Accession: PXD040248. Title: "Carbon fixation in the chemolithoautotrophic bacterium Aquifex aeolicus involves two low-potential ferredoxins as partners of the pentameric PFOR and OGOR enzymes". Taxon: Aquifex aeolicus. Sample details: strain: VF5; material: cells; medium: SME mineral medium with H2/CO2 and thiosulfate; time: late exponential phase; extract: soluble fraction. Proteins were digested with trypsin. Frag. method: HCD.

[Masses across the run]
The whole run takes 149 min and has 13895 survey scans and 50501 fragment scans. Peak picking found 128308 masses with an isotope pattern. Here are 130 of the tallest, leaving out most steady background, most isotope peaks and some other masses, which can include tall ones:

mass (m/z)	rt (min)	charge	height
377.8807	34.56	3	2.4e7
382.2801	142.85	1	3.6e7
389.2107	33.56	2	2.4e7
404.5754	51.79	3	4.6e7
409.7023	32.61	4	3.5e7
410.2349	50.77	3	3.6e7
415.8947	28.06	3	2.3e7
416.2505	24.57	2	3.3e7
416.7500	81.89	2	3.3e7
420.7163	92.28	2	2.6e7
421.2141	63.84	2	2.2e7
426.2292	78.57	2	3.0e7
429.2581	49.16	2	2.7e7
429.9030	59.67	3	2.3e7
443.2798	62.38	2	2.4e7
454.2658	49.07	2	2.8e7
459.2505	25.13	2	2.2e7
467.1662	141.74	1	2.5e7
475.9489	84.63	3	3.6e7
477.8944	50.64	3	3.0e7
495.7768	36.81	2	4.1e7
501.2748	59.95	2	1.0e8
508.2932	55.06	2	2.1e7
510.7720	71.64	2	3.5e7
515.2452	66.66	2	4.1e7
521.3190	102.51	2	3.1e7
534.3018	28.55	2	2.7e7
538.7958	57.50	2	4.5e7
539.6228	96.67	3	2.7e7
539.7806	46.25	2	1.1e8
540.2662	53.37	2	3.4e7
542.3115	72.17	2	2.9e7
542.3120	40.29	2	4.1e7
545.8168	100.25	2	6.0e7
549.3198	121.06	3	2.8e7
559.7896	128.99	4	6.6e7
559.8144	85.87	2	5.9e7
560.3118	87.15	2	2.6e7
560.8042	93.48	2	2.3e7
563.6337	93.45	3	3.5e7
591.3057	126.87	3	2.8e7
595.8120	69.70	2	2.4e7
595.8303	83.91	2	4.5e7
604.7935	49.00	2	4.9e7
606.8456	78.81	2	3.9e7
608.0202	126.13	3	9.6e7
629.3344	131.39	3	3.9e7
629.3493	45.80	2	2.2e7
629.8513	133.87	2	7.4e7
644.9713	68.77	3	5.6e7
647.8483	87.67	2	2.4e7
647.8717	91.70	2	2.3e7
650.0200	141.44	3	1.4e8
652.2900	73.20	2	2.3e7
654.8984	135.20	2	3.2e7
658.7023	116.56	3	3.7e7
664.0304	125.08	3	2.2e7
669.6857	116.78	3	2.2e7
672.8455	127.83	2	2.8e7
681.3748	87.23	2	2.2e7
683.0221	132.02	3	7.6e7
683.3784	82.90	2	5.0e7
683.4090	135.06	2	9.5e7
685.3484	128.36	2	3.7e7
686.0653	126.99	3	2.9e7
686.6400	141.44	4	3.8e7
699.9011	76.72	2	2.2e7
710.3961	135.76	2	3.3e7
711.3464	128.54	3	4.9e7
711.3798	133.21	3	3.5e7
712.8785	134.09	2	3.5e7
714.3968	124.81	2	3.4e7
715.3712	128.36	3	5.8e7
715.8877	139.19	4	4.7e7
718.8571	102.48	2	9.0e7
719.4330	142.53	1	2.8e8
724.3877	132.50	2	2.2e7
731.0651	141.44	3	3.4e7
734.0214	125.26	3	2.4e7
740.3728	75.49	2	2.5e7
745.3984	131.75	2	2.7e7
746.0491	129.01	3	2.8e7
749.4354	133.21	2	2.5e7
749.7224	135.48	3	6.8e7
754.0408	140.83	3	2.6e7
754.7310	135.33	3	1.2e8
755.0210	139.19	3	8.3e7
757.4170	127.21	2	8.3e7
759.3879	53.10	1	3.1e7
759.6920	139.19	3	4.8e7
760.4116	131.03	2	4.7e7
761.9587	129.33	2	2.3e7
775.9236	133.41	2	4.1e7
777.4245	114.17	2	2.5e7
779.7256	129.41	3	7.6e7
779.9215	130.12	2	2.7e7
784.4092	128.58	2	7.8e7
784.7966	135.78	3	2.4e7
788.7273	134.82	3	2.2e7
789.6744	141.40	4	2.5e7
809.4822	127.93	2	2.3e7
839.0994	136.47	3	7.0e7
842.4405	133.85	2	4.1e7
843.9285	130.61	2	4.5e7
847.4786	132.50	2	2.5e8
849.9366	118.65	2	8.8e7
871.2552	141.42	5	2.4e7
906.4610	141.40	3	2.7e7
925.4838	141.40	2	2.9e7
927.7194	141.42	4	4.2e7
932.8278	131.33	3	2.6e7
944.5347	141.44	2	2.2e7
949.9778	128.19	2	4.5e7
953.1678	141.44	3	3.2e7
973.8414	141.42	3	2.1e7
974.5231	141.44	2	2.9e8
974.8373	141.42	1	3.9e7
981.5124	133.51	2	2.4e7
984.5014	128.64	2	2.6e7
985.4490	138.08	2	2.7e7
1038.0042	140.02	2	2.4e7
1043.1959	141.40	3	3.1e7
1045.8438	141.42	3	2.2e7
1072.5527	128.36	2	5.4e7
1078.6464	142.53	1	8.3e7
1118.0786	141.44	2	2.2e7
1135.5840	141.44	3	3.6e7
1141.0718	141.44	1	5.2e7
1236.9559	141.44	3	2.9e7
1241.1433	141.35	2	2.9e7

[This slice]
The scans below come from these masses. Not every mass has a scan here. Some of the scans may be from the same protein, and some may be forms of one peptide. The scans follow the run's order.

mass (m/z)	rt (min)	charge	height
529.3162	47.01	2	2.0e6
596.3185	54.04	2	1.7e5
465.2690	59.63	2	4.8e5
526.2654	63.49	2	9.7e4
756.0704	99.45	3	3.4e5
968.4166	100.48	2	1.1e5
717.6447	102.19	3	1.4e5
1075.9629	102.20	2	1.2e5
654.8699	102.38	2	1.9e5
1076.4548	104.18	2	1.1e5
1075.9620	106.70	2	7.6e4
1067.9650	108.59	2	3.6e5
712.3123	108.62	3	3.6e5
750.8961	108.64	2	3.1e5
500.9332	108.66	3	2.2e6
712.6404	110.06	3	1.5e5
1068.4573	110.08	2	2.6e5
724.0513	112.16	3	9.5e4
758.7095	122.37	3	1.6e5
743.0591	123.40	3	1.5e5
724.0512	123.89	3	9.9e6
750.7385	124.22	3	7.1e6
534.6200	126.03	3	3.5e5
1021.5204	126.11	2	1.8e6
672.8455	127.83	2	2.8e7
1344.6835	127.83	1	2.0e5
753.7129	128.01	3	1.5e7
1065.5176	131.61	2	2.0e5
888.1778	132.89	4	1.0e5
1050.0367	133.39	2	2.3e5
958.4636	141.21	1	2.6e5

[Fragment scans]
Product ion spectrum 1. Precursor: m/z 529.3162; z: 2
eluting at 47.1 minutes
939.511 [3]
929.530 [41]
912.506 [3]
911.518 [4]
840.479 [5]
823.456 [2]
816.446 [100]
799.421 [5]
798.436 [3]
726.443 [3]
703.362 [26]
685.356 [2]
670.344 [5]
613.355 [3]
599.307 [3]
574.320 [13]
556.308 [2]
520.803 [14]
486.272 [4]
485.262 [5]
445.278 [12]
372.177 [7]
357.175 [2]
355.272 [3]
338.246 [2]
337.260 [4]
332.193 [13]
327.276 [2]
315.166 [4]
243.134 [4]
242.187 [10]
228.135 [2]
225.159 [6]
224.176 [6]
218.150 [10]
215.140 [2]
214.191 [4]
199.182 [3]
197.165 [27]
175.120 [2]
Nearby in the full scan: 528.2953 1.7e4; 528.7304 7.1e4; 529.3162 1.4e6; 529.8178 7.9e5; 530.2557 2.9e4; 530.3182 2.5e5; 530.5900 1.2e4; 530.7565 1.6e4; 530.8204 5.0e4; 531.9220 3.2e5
Candidates, best first:
1) KILEELNAK | 0.99
Source protein: Ferredoxin oxidoreductase gamma subunit (forG2, O67231)
Fragment annotation: 214.19 -> a2; 215.14 -> int LE-CO; 218.15 -> y2; 224.18 -> b2-H2O; 225.16 -> b2-NH3; 228.14 -> int LN; 242.19 -> b2; 243.13 -> int LE; 315.17 -> y3-NH3; 327.28 -> a3; 332.19 -> y3; 337.26 -> b3-H2O; 338.25 -> b3-NH3; 355.27 -> b3; 357.18 -> int ELN; 372.18 -> int LEE; 445.28 -> y4; 485.26 -> int ILEE; 520.80 -> p-NH3^2; 556.31 -> y5-H2O; 574.32 -> y5; 613.36 -> b5; 685.36 -> y6-H2O; 703.36 -> y6; 726.44 -> b6; 798.44 -> y7-H2O; 799.42 -> y7-NH3; 816.45 -> y7; 823.46 -> b7-NH3; 840.48 -> b7; 911.52 -> b8; 912.51 -> y8-NH3; 929.53 -> y8

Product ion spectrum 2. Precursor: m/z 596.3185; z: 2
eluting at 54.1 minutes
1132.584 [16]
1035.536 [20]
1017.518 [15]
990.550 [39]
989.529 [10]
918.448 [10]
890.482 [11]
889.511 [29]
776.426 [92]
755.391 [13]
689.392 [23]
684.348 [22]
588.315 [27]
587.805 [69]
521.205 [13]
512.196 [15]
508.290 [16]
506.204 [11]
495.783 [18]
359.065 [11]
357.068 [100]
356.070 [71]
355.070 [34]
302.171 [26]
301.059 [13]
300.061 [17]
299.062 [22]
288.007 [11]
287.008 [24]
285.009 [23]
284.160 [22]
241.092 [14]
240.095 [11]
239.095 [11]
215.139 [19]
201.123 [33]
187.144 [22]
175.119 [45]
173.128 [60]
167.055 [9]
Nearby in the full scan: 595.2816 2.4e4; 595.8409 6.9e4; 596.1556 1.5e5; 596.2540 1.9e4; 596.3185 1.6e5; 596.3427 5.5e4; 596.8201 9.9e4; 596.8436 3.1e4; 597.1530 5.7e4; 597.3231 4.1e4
Candidates, best first:
1) RMAPVEAYVR | 0.99
Source protein: Ferredoxin oxidoreductase gamma subunit (forG2, O67231)
Fragment annotation: 175.12 -> y1; 508.29 -> y4; 587.81 -> p-NH3^2; 684.35 -> b6; 755.39 -> b7; 918.45 -> b8; 989.53 -> a9; 1017.52 -> b9; 1035.54 -> y9

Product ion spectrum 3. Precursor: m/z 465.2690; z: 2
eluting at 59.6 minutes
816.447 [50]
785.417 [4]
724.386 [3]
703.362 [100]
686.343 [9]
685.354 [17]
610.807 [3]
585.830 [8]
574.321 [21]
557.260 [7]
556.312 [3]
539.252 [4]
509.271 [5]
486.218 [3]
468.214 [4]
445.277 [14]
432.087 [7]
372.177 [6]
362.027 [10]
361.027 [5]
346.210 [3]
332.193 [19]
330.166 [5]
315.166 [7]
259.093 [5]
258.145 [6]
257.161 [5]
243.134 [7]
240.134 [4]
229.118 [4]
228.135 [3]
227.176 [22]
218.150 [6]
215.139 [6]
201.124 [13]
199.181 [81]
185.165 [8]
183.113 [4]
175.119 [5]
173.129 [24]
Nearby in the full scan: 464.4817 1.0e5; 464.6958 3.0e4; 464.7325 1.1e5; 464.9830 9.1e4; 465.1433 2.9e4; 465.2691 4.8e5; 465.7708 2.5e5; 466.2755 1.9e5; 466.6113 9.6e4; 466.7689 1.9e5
Relative to scan 1, this peptide measures about 128.09 Da lighter. Recurring here: scan 1's y2, y3, y4, y5, y6 and y7. Moved by the same mass: that scan's b3 to 227.18 (b2 here).
Candidates, best first:
1) ILEELNAK | 0.99
Source protein: Ferredoxin oxidoreductase gamma subunit (forG2, O67231)
Fragment annotation: 199.18 -> a2; 201.12 -> y2-NH3; 215.14 -> int LE-CO; 218.15 -> y2; 227.18 -> b2; 228.14 -> int LN; 243.13 -> int LE; 259.09 -> int EE; 315.17 -> y3-NH3; 332.19 -> y3; 372.18 -> int LEE; 445.28 -> y4; 486.22 -> int EELN; 556.31 -> y5-H2O; 574.32 -> y5; 685.35 -> y6-H2O; 686.34 -> y6-NH3; 703.36 -> y6; 816.45 -> y7

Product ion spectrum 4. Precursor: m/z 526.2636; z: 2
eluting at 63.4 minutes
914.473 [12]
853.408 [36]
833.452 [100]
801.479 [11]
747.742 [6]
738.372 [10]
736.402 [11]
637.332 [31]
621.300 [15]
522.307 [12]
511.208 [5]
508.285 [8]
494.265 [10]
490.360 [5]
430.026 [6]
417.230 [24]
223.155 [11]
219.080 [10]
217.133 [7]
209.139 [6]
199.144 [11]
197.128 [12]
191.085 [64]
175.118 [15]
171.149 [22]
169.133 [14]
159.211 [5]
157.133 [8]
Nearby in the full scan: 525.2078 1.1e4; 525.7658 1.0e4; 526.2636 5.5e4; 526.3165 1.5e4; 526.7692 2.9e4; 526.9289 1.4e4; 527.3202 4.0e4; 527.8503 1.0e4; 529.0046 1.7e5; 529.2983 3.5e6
Candidates, best first:
1) M(+15.99)APVEAYVR | 0.99
Source protein: Ferredoxin oxidoreductase gamma subunit (forG2, O67231)
Fragment annotation: 169.13 -> int PV-CO; 175.12 -> y1; 191.09 -> a2; 197.13 -> int PV; 219.08 -> b2; 417.23 -> y7^2; 494.27 -> p-CH4SO^2; 508.29 -> y4; 637.33 -> y5; 736.40 -> y6; 833.45 -> y7

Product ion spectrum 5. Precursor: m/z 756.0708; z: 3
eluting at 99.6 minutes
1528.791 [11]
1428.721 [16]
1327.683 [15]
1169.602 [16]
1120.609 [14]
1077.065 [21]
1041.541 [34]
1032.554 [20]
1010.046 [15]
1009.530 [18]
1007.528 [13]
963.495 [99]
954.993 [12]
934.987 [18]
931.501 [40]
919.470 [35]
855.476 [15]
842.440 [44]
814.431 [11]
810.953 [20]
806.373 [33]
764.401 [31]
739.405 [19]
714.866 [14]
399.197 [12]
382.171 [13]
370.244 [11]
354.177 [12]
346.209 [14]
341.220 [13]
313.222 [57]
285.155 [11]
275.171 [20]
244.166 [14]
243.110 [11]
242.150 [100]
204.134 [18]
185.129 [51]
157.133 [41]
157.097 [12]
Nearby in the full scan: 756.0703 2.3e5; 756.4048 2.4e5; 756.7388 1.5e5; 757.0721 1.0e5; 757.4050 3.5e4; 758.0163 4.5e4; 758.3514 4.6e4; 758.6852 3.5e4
Candidates, best first:
1) IAGVGGQGVVTSAHIIGNAM(+15.99)AAAGK | 0.99
Source protein: Ferredoxin oxidoreductase gamma subunit (forG2, O67231)
Fragment annotation: 157.10 -> int GV; 157.13 -> a2; 185.13 -> b2; 204.13 -> y2; 242.15 -> b3; 243.11 -> int GGQ; 275.17 -> y3; 285.16 -> int QGV; 313.22 -> a4; 341.22 -> b4; 346.21 -> y4; 714.87 -> y15^2; 739.41 -> b9; 764.40 -> y16^2; 806.37 -> y9; 842.44 -> y18^2; 919.47 -> y10; 931.50 -> y21-CH4SO^2; 934.99 -> y20^2; 954.99 -> y21-NH3^2; 963.50 -> y21^2; 1009.53 -> b12-NH3; 1032.55 -> y11; 1041.54 -> y23^2; 1077.07 -> y24^2; 1169.60 -> y12; 1327.68 -> y14; 1428.72 -> y15

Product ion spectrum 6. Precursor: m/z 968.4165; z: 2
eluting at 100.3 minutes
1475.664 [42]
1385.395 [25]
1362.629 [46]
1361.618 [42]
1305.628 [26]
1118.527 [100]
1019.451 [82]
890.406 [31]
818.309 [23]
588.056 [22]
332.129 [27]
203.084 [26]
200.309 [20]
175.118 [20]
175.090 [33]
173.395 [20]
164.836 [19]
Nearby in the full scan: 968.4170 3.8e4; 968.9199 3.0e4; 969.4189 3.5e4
Candidates, best first:
1) MAEENGWVEEEEEQVK | 0.90
Source protein: Ferredoxin oxidoreductase gamma subunit (forG2, O67231)
Fragment annotation: 175.09 -> a2; 203.08 -> b2; 332.13 -> b3; 818.31 -> b7; 890.41 -> y7; 1019.45 -> y8; 1118.53 -> y9; 1361.62 -> y11; 1362.63 -> y11 13C; 1475.66 -> y12

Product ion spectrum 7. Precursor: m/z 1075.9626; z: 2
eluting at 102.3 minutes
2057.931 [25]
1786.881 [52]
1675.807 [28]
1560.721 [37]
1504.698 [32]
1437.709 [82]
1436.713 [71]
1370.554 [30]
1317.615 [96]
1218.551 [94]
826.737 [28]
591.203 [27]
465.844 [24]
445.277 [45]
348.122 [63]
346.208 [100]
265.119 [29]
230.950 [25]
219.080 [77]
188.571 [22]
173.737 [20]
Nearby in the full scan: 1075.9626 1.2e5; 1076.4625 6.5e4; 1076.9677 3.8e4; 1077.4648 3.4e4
Candidates, best first:
1) M(+15.99)AEENGWVEEEEEQVKAQ | 0.90
Source protein: Ferredoxin oxidoreductase gamma subunit (forG2, O67231)
Fragment annotation: 219.08 -> b2; 346.21 -> y3; 348.12 -> b3; 445.28 -> y4; 591.20 -> b5; 1218.55 -> y10; 1317.62 -> y11; 1560.72 -> y13

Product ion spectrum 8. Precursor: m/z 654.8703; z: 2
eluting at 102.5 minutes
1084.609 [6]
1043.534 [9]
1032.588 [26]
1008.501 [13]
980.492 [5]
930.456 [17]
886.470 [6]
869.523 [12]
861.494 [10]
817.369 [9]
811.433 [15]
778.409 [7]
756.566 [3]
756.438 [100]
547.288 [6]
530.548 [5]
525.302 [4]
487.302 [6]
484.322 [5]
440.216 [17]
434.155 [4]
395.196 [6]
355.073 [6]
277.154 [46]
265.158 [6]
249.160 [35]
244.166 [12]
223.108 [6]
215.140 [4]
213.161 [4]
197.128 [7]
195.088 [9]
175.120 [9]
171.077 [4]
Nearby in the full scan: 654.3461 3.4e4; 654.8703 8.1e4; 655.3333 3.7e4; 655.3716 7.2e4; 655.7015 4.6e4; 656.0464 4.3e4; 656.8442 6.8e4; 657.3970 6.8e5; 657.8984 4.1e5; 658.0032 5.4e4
Candidates, best first:
1) IYYIPATQIAR | 0.99
Source protein: Ferredoxin oxidoreductase gamma subunit (forG2, O67231)
Fragment annotation: 175.12 -> y1; 249.16 -> a2; 277.15 -> b2; 440.22 -> b3; 487.30 -> y4; 756.44 -> y7; 869.52 -> y8; 1032.59 -> y9

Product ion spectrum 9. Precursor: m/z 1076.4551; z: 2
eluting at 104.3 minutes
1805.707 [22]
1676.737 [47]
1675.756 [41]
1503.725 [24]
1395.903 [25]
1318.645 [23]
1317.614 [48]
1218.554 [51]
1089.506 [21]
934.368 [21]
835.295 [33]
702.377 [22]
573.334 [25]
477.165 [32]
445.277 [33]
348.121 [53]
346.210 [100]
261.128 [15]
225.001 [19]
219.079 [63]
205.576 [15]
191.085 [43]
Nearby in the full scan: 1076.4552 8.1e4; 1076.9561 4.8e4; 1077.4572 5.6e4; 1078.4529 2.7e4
Relative to scan 7, this peptide measures about 0.98 Da heavier. The peaks in common include scan 7's b2, b3, y3, y4, y10 and y11.
Candidates, best first:
1) M(+15.99)AEEN(+0.98)GWVEEEEEQVKAQ | 0.95
Source protein: Ferredoxin oxidoreductase gamma subunit (forG2, O67231)
Fragment annotation: 191.09 -> a2; 219.08 -> b2; 346.21 -> y3; 348.12 -> b3; 445.28 -> y4; 477.17 -> b4; 573.33 -> y5; 702.38 -> y6; 835.30 -> b7; 934.37 -> b8; 1089.51 -> y9; 1218.55 -> y10; 1317.61 -> y11; 1675.76 -> y14

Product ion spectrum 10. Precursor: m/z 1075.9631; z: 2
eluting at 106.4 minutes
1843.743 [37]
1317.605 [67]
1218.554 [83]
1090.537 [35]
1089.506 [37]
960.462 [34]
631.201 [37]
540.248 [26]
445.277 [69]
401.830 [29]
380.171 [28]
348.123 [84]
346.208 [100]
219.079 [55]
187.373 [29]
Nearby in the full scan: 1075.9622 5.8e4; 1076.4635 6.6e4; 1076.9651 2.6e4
Same precursor as scan 7, but 4 min later. Shared peaks include that scan's b2, b3, y3, y4, y10 and y11.
Candidates, best first:
1) M(+15.99)AEENGWVEEEEEQVKAQ | 0.90
Source protein: Ferredoxin oxidoreductase gamma subunit (forG2, O67231)
Fragment annotation: 219.08 -> b2; 346.21 -> y3; 348.12 -> b3; 445.28 -> y4; 631.20 -> b6-NH3; 960.46 -> y8; 1089.51 -> y9; 1218.55 -> y10; 1317.61 -> y11

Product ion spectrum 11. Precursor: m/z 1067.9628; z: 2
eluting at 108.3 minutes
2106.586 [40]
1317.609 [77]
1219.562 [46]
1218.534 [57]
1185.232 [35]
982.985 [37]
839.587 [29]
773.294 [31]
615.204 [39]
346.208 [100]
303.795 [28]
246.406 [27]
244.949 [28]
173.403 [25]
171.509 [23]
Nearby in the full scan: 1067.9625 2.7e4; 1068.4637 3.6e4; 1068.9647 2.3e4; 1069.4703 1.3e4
Against scan 7, this peptide measures about 16.00 Da lighter. The peaks in common include that scan's y3, y10 and y11.
Candidates, best first:
1) MAEENGWVEEEEEQVKAQ | 0.60
Source protein: Ferredoxin oxidoreductase gamma subunit (forG2, O67231), if the peptide is right
Fragment annotation: 346.21 -> y3; 615.20 -> b6-NH3; 1218.53 -> y10; 1317.61 -> y11

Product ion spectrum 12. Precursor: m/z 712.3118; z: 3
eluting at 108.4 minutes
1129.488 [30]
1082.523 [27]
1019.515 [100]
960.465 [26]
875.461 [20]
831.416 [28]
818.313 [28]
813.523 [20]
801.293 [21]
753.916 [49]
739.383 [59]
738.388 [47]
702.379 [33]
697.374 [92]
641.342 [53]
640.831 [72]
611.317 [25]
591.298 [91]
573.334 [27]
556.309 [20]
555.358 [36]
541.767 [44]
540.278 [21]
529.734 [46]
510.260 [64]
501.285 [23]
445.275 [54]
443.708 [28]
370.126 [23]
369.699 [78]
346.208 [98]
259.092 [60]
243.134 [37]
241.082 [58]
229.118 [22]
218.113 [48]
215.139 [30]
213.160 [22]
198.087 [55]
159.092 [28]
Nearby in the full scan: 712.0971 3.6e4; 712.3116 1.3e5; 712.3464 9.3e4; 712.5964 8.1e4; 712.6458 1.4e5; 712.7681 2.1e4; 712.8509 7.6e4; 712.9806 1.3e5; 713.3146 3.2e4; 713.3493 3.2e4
Relative to scan 10, this peptide measures about 16.00 Da lighter. Shared peaks include scan 10's y3, y4 and y8.
Candidates, best first:
1) MAEENGWVEEEEEQVKAQ | 0.90
Source protein: Ferredoxin oxidoreductase gamma subunit (forG2, O67231)
Fragment annotation: 159.09 -> immonium W; 218.11 -> y2; 346.21 -> y3; 445.28 -> y4; 556.31 -> y5-NH3; 573.33 -> y5; 702.38 -> y6; 801.29 -> b7-NH3; 818.31 -> b7; 831.42 -> y7; 960.47 -> y8

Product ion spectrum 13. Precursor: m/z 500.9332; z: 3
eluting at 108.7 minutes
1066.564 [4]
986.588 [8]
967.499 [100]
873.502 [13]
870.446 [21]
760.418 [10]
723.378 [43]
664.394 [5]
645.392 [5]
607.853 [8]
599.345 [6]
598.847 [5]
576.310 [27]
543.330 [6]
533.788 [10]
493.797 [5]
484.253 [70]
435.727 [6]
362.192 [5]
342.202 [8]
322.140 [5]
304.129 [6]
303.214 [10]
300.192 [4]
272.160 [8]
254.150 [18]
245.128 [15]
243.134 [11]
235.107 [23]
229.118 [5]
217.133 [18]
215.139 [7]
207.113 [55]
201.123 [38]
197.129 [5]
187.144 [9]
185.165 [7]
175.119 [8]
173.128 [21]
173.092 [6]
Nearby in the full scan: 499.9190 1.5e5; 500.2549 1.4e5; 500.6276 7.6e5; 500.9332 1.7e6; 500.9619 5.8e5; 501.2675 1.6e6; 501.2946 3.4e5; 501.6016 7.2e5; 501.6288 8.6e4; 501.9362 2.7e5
Candidates, best first:
1) YASLVPFFGSEKR | 0.99
Source protein: Ferredoxin oxidoreductase gamma subunit (forG2, O67231)
Fragment annotation: 173.13 -> int SL-CO; 175.12 -> y1; 197.13 -> int VP; 201.12 -> int SL; 207.11 -> a2; 217.13 -> int PF-CO; 235.11 -> b2; 245.13 -> int PF; 254.15 -> int ASL-H2O; 272.16 -> int ASL; 300.19 -> int SLV; 303.21 -> y2; 304.13 -> b3-H2O; 322.14 -> b3; 362.19 -> y6^2; 435.73 -> y7^2; 484.25 -> y8^2; 533.79 -> y9^2; 576.31 -> y5; 723.38 -> y6; 870.45 -> y7; 967.50 -> y8; 1066.56 -> y9
Further peaks fit a co-eluting peptide: ATIEVIIDKELQK [z=3] - 173.09 -> b2; 645.39 -> y5; 760.42 -> y6; 873.50 -> y7; 986.59 -> y8

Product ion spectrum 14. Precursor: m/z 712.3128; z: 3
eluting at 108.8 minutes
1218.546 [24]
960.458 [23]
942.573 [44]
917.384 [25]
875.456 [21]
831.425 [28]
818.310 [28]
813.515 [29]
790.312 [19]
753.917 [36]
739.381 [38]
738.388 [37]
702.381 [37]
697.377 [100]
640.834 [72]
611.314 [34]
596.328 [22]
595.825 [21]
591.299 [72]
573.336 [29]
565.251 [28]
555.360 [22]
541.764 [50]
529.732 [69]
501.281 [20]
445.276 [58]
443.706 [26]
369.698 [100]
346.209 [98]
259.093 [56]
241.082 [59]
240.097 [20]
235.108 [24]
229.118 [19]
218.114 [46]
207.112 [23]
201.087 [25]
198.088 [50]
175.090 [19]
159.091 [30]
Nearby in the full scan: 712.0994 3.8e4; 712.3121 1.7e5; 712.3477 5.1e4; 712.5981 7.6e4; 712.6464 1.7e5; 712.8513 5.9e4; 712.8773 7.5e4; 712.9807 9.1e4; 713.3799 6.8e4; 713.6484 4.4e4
Same precursor as scan 12 and at about the same time. Recurring here: scan 12's b7, y2, y3, y4, y5, y6, y7 and y8.
Candidates, best first:
1) MAEENGWVEEEEEQVKAQ | 0.99
Source protein: Ferredoxin oxidoreductase gamma subunit (forG2, O67231)
Fragment annotation: 159.09 -> immonium W; 175.09 -> a2; 201.09 -> y2-NH3; 218.11 -> y2; 346.21 -> y3; 445.28 -> y4; 573.34 -> y5; 702.38 -> y6; 818.31 -> b7; 831.43 -> y7; 917.38 -> b8; 960.46 -> y8; 1218.55 -> y10

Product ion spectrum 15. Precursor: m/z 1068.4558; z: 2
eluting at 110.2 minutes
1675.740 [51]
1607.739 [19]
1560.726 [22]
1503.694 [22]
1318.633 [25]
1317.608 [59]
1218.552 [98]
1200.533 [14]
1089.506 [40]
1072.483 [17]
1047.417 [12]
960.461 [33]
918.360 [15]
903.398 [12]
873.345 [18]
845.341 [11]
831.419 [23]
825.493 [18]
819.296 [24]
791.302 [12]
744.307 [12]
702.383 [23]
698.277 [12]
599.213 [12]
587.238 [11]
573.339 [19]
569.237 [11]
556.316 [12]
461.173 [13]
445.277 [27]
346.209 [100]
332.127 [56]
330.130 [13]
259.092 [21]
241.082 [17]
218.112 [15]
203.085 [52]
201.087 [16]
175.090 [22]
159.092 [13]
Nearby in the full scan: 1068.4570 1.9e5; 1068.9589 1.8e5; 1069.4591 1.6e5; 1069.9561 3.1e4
Against scan 14, this peptide measures about 0.98 Da heavier. Shared peaks include that scan's y2, y3, y4, y5, y6, y7, y8 and y10. Shifted by that mass: scan 14's b7 to 819.30, b8 to 918.36.
Candidates, best first:
1) MAEEN(+0.98)GWVEEEEEQVKAQ | 0.98
Source protein: Ferredoxin oxidoreductase gamma subunit (forG2, O67231)
Fragment annotation: 159.09 -> immonium W; 175.09 -> a2; 201.09 -> y2-NH3; 203.09 -> b2; 218.11 -> y2; 241.08 -> int EE-H2O; 259.09 -> int EE; 330.13 -> int AEE; 332.13 -> b3; 346.21 -> y3; 445.28 -> y4; 461.17 -> b4; 556.32 -> y5-NH3; 573.34 -> y5; 702.38 -> y6; 791.30 -> a7; 819.30 -> b7; 831.42 -> y7; 918.36 -> b8; 960.46 -> y8; 1047.42 -> b9; 1072.48 -> y9-NH3; 1089.51 -> y9; 1200.53 -> y10-H2O; 1218.55 -> y10; 1317.61 -> y11; 1503.69 -> y12; 1560.73 -> y13; 1675.74 -> y14

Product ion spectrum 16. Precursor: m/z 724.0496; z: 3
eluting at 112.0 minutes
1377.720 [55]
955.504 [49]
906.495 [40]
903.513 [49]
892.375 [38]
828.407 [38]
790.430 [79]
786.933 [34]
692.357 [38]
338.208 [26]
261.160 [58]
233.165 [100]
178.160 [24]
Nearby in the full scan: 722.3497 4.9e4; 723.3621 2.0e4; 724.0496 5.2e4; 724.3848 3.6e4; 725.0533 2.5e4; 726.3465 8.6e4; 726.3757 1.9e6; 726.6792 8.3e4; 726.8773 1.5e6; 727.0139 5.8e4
Candidates, best first:
1) FLGGTFVASGGTTALDSAIEKK | 0.60
Source protein: Ferredoxin oxidoreductase gamma subunit (forG2, O67231), if the peptide is right
Fragment annotation: 233.17 -> a2; 261.16 -> b2; 338.21 -> y6^2; 790.43 -> y7; 903.51 -> y8; 955.50 -> y20^2; 1377.72 -> y14

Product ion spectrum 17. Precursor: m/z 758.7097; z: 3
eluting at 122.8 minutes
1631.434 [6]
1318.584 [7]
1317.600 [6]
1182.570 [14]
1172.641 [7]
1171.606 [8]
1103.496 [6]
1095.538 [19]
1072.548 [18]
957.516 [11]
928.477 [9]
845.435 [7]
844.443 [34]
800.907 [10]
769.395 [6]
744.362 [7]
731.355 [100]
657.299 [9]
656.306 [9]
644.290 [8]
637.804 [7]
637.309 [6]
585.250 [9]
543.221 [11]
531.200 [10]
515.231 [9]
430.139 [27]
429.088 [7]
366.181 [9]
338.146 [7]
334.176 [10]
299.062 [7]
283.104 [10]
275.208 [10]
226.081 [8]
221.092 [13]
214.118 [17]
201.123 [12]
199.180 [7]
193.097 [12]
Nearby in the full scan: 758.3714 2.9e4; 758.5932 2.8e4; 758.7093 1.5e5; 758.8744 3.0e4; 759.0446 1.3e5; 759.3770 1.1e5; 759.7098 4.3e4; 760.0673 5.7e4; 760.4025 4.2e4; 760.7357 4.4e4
Candidates, best first:
1) ENGM(+15.99)IIINSDVDIIPDEDKK | 0.90
Source protein: Ferredoxin oxidoreductase gamma subunit (forG2, O67231)
Fragment annotation: 226.08 -> b2-H2O; 275.21 -> y2; 283.10 -> b3-H2O; 366.18 -> y6^2; 430.14 -> b4-H2O; 543.22 -> b5-H2O; 585.25 -> int PDEDK; 656.31 -> b6-H2O; 657.30 -> b6-NH3; 731.36 -> y6; 744.36 -> y13^2; 769.40 -> b7-H2O; 800.91 -> y14^2; 844.44 -> y7; 957.52 -> y8; 1072.55 -> y9; 1103.50 -> b10; 1171.61 -> y10; 1317.60 -> b12

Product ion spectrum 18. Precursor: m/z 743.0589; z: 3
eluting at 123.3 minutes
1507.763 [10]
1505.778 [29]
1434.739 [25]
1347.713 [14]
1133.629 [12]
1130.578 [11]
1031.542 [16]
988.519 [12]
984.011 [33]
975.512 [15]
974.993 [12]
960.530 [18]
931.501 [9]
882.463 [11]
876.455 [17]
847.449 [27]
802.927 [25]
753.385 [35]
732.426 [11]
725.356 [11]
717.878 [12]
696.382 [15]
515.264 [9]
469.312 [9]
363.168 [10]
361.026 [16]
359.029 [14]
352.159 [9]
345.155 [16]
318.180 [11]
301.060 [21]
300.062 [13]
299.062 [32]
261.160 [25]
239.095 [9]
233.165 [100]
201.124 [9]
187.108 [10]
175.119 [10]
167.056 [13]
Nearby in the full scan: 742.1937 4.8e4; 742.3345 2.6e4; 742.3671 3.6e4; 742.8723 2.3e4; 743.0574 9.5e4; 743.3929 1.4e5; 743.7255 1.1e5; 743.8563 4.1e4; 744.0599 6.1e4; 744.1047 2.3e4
Candidates, best first:
1) FLGGTFVASGGTTALDSAIE(+57.02)KK | 0.25
2) FLGGTFVASGGTTALDSAIEK(+57.02)K | 0.10
Source protein: Ferredoxin oxidoreductase gamma subunit (forG2, O67231), if the peptide is right
Fragment annotation, taking the likeliest candidate: 233.17 -> a2; 261.16 -> b2; 318.18 -> b3; 363.17 -> int GGTF; 717.88 -> y14^2; 732.43 -> y6; 753.39 -> y15^2; 802.93 -> y16^2; 847.45 -> y7; 876.46 -> y17^2; 960.53 -> y8; 974.99 -> y20-H2O^2; 975.51 -> y20-NH3^2; 984.01 -> y20^2; 1031.54 -> y21-H2O^2; 1347.71 -> y13; 1434.74 -> y14; 1505.78 -> y15

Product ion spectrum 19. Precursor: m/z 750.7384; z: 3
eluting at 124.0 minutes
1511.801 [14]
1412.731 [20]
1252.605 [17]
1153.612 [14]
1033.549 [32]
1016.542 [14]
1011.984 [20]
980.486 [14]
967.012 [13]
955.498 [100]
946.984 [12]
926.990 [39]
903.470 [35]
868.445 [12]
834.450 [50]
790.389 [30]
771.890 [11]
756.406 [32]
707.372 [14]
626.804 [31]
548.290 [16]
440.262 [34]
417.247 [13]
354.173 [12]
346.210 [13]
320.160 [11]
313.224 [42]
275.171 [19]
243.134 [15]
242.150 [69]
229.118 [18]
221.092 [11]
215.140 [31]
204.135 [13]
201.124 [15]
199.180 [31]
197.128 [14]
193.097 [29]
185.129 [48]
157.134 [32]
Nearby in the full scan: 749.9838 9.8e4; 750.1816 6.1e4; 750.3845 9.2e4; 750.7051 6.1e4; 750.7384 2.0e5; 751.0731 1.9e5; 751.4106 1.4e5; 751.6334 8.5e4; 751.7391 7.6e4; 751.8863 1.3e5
Compared with scan 5, this peptide measures about 16.00 Da lighter. The peaks in common include that scan's b2, b3, y2, y3 and y4. Shifted by that mass, divided by the ion's charge: that scan's y9 to 790.39, y10 to 903.47, y12 to 1153.61, y15 to 1412.73, y16^2 to 756.41.
Candidates, best first:
1) IAGVGGQGVVTSAHIIGNAMAAAGK | 0.99
Source protein: Ferredoxin oxidoreductase gamma subunit (forG2, O67231)
Fragment annotation: 157.13 -> a2; 185.13 -> b2; 201.12 -> int VT; 204.14 -> y2; 242.15 -> b3; 275.17 -> y3; 346.21 -> y4; 417.25 -> y5; 548.29 -> y6; 756.41 -> y16^2; 790.39 -> y9; 834.45 -> y18^2; 903.47 -> y10; 926.99 -> y20^2; 946.98 -> y21-NH3^2; 955.50 -> y21^2; 1033.55 -> y23^2; 1153.61 -> y12; 1412.73 -> y15; 1511.80 -> y16

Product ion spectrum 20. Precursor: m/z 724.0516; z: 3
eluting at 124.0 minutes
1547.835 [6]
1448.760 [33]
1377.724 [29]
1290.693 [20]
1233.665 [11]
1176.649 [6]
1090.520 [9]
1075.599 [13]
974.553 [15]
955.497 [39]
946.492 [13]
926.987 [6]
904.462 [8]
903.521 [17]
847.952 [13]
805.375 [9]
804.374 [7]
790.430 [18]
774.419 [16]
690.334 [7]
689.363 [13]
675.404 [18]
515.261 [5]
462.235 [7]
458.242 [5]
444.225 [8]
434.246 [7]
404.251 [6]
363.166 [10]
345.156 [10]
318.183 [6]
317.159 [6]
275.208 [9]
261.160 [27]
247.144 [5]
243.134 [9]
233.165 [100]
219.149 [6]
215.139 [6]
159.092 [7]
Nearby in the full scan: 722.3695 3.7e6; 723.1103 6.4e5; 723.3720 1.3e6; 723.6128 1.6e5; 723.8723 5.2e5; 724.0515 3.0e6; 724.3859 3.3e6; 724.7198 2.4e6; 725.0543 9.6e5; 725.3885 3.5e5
Candidates, best first:
1) FLGGTFVASGGTTALDSAIEKK | 0.99
Source protein: Ferredoxin oxidoreductase gamma subunit (forG2, O67231)
Fragment annotation: 215.14 -> int IE-CO; 219.15 -> int FV-CO; 233.17 -> a2; 243.13 -> int IE; 247.14 -> int FV; 261.16 -> b2; 275.21 -> y2; 318.18 -> b3; 363.17 -> int GGTF; 404.25 -> y3; 458.24 -> b5-H2O; 675.40 -> y6; 689.36 -> y14^2; 774.42 -> y16^2; 790.43 -> y7; 847.95 -> y17^2; 903.52 -> y8; 926.99 -> y19^2; 946.49 -> y20-H2O^2; 955.50 -> y20^2; 974.55 -> y9; 1075.60 -> y10; 1176.65 -> y11; 1233.67 -> y12; 1290.69 -> y13; 1377.72 -> y14; 1448.76 -> y15; 1547.84 -> y16

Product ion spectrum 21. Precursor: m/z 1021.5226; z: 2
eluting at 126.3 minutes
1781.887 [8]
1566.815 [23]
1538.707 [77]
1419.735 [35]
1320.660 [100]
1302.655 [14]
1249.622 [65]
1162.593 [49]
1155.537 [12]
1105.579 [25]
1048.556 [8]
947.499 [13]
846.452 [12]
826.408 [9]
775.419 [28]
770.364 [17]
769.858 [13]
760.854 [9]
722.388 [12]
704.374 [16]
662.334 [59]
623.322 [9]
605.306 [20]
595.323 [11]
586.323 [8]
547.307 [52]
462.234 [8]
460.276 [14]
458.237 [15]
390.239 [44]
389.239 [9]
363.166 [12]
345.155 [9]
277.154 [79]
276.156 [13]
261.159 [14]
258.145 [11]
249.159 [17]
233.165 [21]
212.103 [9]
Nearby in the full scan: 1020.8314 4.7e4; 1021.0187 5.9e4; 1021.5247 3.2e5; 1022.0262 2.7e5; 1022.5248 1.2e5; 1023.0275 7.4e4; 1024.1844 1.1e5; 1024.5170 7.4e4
Relative to scan 20, the neutral mass is about 128.10 Da lighter. The peaks in common include that scan's b2. Shifted by that mass: scan 20's y3 to 276.16 (y2 here), y6 to 547.31 (y5 here), y7 to 662.33 (y6 here), y8 to 775.42 (y7 here), y9 to 846.45 (y8 here).
Candidates, best first:
1) FLGGTFVASGGTTALDSAIEK | 0.99
Source protein: Ferredoxin oxidoreductase gamma subunit (forG2, O67231)
Fragment annotation: 233.17 -> a2; 258.15 -> y2-H2O; 261.16 -> b2; 276.16 -> y2; 363.17 -> int GGTF; 389.24 -> y3; 458.24 -> b5-H2O; 460.28 -> y4; 547.31 -> y5; 595.32 -> a6; 605.31 -> b6-H2O; 623.32 -> b6; 662.33 -> y6; 704.37 -> b7-H2O; 722.39 -> b7; 775.42 -> y7; 846.45 -> y8; 947.50 -> y9; 1048.56 -> y10; 1105.58 -> y11; 1162.59 -> y12; 1249.62 -> y13; 1302.66 -> y14-H2O; 1320.66 -> y14; 1419.74 -> y15; 1566.82 -> y16; 1781.89 -> y19

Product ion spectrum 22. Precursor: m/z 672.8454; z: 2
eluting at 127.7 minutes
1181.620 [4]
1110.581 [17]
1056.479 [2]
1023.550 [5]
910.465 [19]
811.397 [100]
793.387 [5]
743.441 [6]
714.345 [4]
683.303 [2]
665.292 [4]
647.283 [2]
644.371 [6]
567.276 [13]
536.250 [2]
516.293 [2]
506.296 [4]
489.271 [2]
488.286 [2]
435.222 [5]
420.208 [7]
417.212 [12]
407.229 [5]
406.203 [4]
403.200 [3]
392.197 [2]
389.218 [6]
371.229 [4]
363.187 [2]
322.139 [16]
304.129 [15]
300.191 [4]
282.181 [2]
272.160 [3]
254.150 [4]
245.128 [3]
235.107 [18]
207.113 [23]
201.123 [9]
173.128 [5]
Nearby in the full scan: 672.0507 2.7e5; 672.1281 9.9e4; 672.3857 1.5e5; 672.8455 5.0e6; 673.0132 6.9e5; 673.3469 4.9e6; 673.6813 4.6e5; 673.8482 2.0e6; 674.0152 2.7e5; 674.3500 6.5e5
Relative to scan 13, this peptide measures about 156.10 Da lighter. Recurring here: that scan's b2 and b3. Shifted by that mass, divided by the ion's charge: scan 13's y5 to 420.21 (y4 here), y6 to 567.28 (y5 here), y7 to 714.35 (y6 here), y8 to 811.40 (y7 here), y8^2 to 406.20 (y7^2 here).
Candidates, best first:
1) YASLVPFFGSEK | 0.99
Source protein: Ferredoxin oxidoreductase gamma subunit (forG2, O67231)
Fragment annotation: 173.13 -> int SL-CO; 201.12 -> int SL; 207.11 -> a2; 235.11 -> b2; 245.13 -> int PF; 254.15 -> int ASL-H2O; 272.16 -> int ASL; 282.18 -> int SLV-H2O; 300.19 -> int SLV; 304.13 -> b3-H2O; 322.14 -> b3; 363.19 -> y3; 371.23 -> int ASLV; 392.20 -> int PFF; 406.20 -> y7^2; 407.23 -> a4; 417.21 -> b4-H2O; 420.21 -> y4; 435.22 -> b4; 536.25 -> int PFFGS; 567.28 -> y5; 665.29 -> int PFFGSE; 714.35 -> y6; 793.39 -> y7-H2O; 811.40 -> y7; 910.47 -> y8; 1023.55 -> y9; 1110.58 -> y10; 1181.62 -> y11

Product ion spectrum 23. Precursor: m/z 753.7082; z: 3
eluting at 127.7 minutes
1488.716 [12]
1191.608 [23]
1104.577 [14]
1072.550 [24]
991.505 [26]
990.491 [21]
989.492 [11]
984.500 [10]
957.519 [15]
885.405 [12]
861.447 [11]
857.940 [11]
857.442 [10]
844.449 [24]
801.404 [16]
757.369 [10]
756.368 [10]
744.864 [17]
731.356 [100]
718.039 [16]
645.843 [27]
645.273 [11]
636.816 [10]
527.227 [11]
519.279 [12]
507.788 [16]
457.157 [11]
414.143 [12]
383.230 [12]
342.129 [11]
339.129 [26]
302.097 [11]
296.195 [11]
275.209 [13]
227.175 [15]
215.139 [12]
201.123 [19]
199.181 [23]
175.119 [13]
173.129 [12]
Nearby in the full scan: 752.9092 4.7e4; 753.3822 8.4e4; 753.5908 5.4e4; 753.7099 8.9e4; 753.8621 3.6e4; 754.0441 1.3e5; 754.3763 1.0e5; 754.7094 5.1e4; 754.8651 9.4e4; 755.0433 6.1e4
Compared with scan 17, the neutral mass is about 15.00 Da lighter. Shared peaks include scan 17's y2, y6, y7, y8 and y9.
Candidates, best first:
1) ENGMIIIN(+0.98)SDVDIIPDEDKK | 0.85
Source protein: Ferredoxin oxidoreductase gamma subunit (forG2, O67231)
Fragment annotation: 275.21 -> y2; 342.13 -> int PDE; 414.14 -> b4-H2O; 457.16 -> int PDED; 519.28 -> y4; 527.23 -> b5-H2O; 731.36 -> y6; 744.86 -> y13^2; 801.40 -> y14^2; 844.45 -> y7; 857.94 -> y15^2; 957.52 -> y8; 1072.55 -> y9; 1488.72 -> y13

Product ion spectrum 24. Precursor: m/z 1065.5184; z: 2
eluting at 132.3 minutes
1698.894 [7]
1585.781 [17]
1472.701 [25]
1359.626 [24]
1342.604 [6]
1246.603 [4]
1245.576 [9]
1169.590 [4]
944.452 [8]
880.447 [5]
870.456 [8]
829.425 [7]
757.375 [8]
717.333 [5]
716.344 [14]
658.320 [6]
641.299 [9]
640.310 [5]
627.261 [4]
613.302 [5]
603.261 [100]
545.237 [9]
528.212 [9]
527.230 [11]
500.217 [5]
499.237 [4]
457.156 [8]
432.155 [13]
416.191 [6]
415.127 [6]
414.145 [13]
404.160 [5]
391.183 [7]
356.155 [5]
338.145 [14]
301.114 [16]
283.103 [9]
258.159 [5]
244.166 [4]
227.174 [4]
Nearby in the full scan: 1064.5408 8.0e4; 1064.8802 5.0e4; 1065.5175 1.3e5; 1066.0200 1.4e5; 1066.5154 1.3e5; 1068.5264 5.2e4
Candidates, best first:
1) ENGMIIINSDVDIIPDEDK | 0.99
Source protein: Ferredoxin oxidoreductase gamma subunit (forG2, O67231)
Fragment annotation: 227.17 -> int II; 283.10 -> b3-H2O; 301.11 -> b3; 391.18 -> y3; 404.16 -> a4; 414.15 -> b4-H2O; 415.13 -> b4-NH3; 432.16 -> b4; 457.16 -> int PDED; 527.23 -> b5-H2O; 528.21 -> b5-NH3; 545.24 -> b5; 603.26 -> y5; 640.31 -> b6-H2O; 641.30 -> b6-NH3; 658.32 -> b6; 716.34 -> y6; 829.43 -> y7; 944.45 -> y8; 1245.58 -> y11; 1342.60 -> y12-NH3; 1359.63 -> y12; 1472.70 -> y13; 1585.78 -> y14; 1698.89 -> y15

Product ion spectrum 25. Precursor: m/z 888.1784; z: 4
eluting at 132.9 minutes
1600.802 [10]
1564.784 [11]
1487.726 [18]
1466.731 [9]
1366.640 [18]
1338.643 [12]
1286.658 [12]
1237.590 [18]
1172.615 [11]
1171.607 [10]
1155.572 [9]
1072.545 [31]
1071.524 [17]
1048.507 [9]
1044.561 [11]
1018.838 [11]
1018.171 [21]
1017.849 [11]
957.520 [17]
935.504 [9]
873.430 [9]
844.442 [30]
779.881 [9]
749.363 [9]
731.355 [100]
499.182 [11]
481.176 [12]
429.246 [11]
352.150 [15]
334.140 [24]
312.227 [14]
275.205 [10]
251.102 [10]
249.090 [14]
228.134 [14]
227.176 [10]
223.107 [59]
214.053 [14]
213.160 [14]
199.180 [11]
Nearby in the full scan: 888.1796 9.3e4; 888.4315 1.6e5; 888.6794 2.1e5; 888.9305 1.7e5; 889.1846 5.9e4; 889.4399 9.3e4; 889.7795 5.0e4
Candidates, best first:
1) SYTMPFYSGLKEN(+0.98)GM(+15.99)IIINSDVDIIPDEDKK | 0.45
2) SYTM(+15.99)PFYSGLKENGMIIINSDVDIIPDEDKK selected as M+1 | 0.40
Source protein: Ferredoxin oxidoreductase gamma subunit (forG2, O67231)
Fragment annotation, taking the likeliest candidate: 199.18 -> int II-CO; 223.11 -> a2; 227.18 -> int II; 228.13 -> int IN; 251.10 -> b2; 275.21 -> y2; 334.14 -> b3-H2O; 352.15 -> b3; 731.36 -> y6; 844.44 -> y7; 957.52 -> y8; 1072.55 -> y9; 1171.61 -> y10; 1172.62 -> y10 13C; 1286.66 -> y11; 1487.73 -> y13; 1600.80 -> y14

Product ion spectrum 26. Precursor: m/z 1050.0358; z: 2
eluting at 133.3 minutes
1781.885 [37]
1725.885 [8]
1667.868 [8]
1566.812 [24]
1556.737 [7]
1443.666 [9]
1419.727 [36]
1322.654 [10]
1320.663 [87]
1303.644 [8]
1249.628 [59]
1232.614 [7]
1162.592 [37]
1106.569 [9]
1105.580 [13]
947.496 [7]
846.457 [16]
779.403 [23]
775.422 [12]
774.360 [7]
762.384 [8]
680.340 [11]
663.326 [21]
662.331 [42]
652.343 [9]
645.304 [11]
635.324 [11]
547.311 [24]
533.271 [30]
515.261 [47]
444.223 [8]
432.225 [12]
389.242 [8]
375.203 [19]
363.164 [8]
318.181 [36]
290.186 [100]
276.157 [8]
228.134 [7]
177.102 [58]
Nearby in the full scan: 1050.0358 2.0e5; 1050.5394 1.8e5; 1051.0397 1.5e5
Compared with scan 21, this peptide measures about 57.03 Da heavier. The peaks in common include that scan's y9, y11, y12, y13, y14, y15, y16 and y19. Shifted by that mass: scan 21's b2 to 318.18, b6 to 680.34, b7 to 779.40.
Candidates, best first:
1) (+57.02)-FLGGTFVASGGTTALDSAIEK | 0.60
Source protein: Ferredoxin oxidoreductase gamma subunit (forG2, O67231), if the peptide is right
Fragment annotation: 177.10 -> a1; 228.13 -> int LGG; 276.16 -> y2; 290.19 -> a2; 318.18 -> b2; 363.16 -> int GGTF; 375.20 -> b3; 389.24 -> y3; 432.23 -> b4; 515.26 -> b5-H2O; 533.27 -> b5; 547.31 -> y5; 645.30 -> y6-NH3; 652.34 -> a6; 662.33 -> y6; 680.34 -> b6; 775.42 -> y7; 779.40 -> b7; 846.46 -> y8; 947.50 -> y9; 1105.58 -> y11; 1162.59 -> y12; 1232.61 -> y13-NH3; 1249.63 -> y13; 1303.64 -> y14-NH3; 1320.66 -> y14; 1419.73 -> y15; 1566.81 -> y16; 1667.87 -> y17; 1781.89 -> y19

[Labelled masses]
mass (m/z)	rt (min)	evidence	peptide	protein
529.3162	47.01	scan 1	KILEELNAK	forG2
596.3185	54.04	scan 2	RMAPVEAYVR	forG2
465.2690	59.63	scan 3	ILEELNAK	forG2
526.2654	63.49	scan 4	M(+15.99)APVEAYVR	forG2
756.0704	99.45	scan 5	IAGVGGQGVVTSAHIIGNAM(+15.99)AAAGK	forG2
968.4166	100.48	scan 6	MAEENGWVEEEEEQVK	forG2
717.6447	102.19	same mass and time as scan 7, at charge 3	M(+15.99)AEENGWVEEEEEQVKAQ	forG2
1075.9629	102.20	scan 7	M(+15.99)AEENGWVEEEEEQVKAQ	forG2
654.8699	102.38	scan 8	IYYIPATQIAR	forG2
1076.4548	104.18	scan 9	M(+15.99)AEEN(+0.98)GWVEEEEEQVKAQ	forG2
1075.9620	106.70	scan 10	M(+15.99)AEENGWVEEEEEQVKAQ	forG2
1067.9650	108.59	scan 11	MAEENGWVEEEEEQVKAQ (uncertain)	forG2, if the peptide is right
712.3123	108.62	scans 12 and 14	MAEENGWVEEEEEQVKAQ	forG2
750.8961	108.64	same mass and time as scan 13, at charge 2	YASLVPFFGSEKR	forG2
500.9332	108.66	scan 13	YASLVPFFGSEKR	forG2
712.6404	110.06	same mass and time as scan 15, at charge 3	MAEEN(+0.98)GWVEEEEEQVKAQ	forG2
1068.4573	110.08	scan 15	MAEEN(+0.98)GWVEEEEEQVKAQ	forG2
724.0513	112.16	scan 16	FLGGTFVASGGTTALDSAIEKK (uncertain)	forG2, if the peptide is right
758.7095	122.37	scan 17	ENGM(+15.99)IIINSDVDIIPDEDKK	forG2
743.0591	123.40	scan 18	FLGGTFVASGGTTALDSAIE(+57.02)KK (only a guess)	forG2, if the peptide is right
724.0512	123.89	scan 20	FLGGTFVASGGTTALDSAIEKK	forG2
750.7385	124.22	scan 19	IAGVGGQGVVTSAHIIGNAMAAAGK	forG2
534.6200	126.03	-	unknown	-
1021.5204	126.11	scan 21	FLGGTFVASGGTTALDSAIEK	forG2
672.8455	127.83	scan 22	YASLVPFFGSEK	forG2
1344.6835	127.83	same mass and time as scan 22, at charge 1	YASLVPFFGSEK	forG2
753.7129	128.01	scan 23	ENGMIIIN(+0.98)SDVDIIPDEDKK	forG2
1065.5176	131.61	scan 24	ENGMIIINSDVDIIPDEDK	forG2
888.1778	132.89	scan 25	SYTMPFYSGLKEN(+0.98)GM(+15.99)IIINSDVDIIPDEDKK (modification uncertain)	forG2
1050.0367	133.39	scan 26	(+57.02)-FLGGTFVASGGTTALDSAIEK (uncertain)	forG2, if the peptide is right
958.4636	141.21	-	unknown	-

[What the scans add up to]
- Scans 1, 2, 3, 4, 5, 6, 7, 8, 9, 10, 12, 13, 14, 15, 17, 19, 20, 21, 22, 23, 24 and 25: 15 peptides of Ferredoxin oxidoreductase gamma subunit (forG2, O67231). These scans cover residues 8-54, 85-134, 171-192 and 213-230 of its 230 residues. Scans 11, 16, 18 and 26 may belong here too.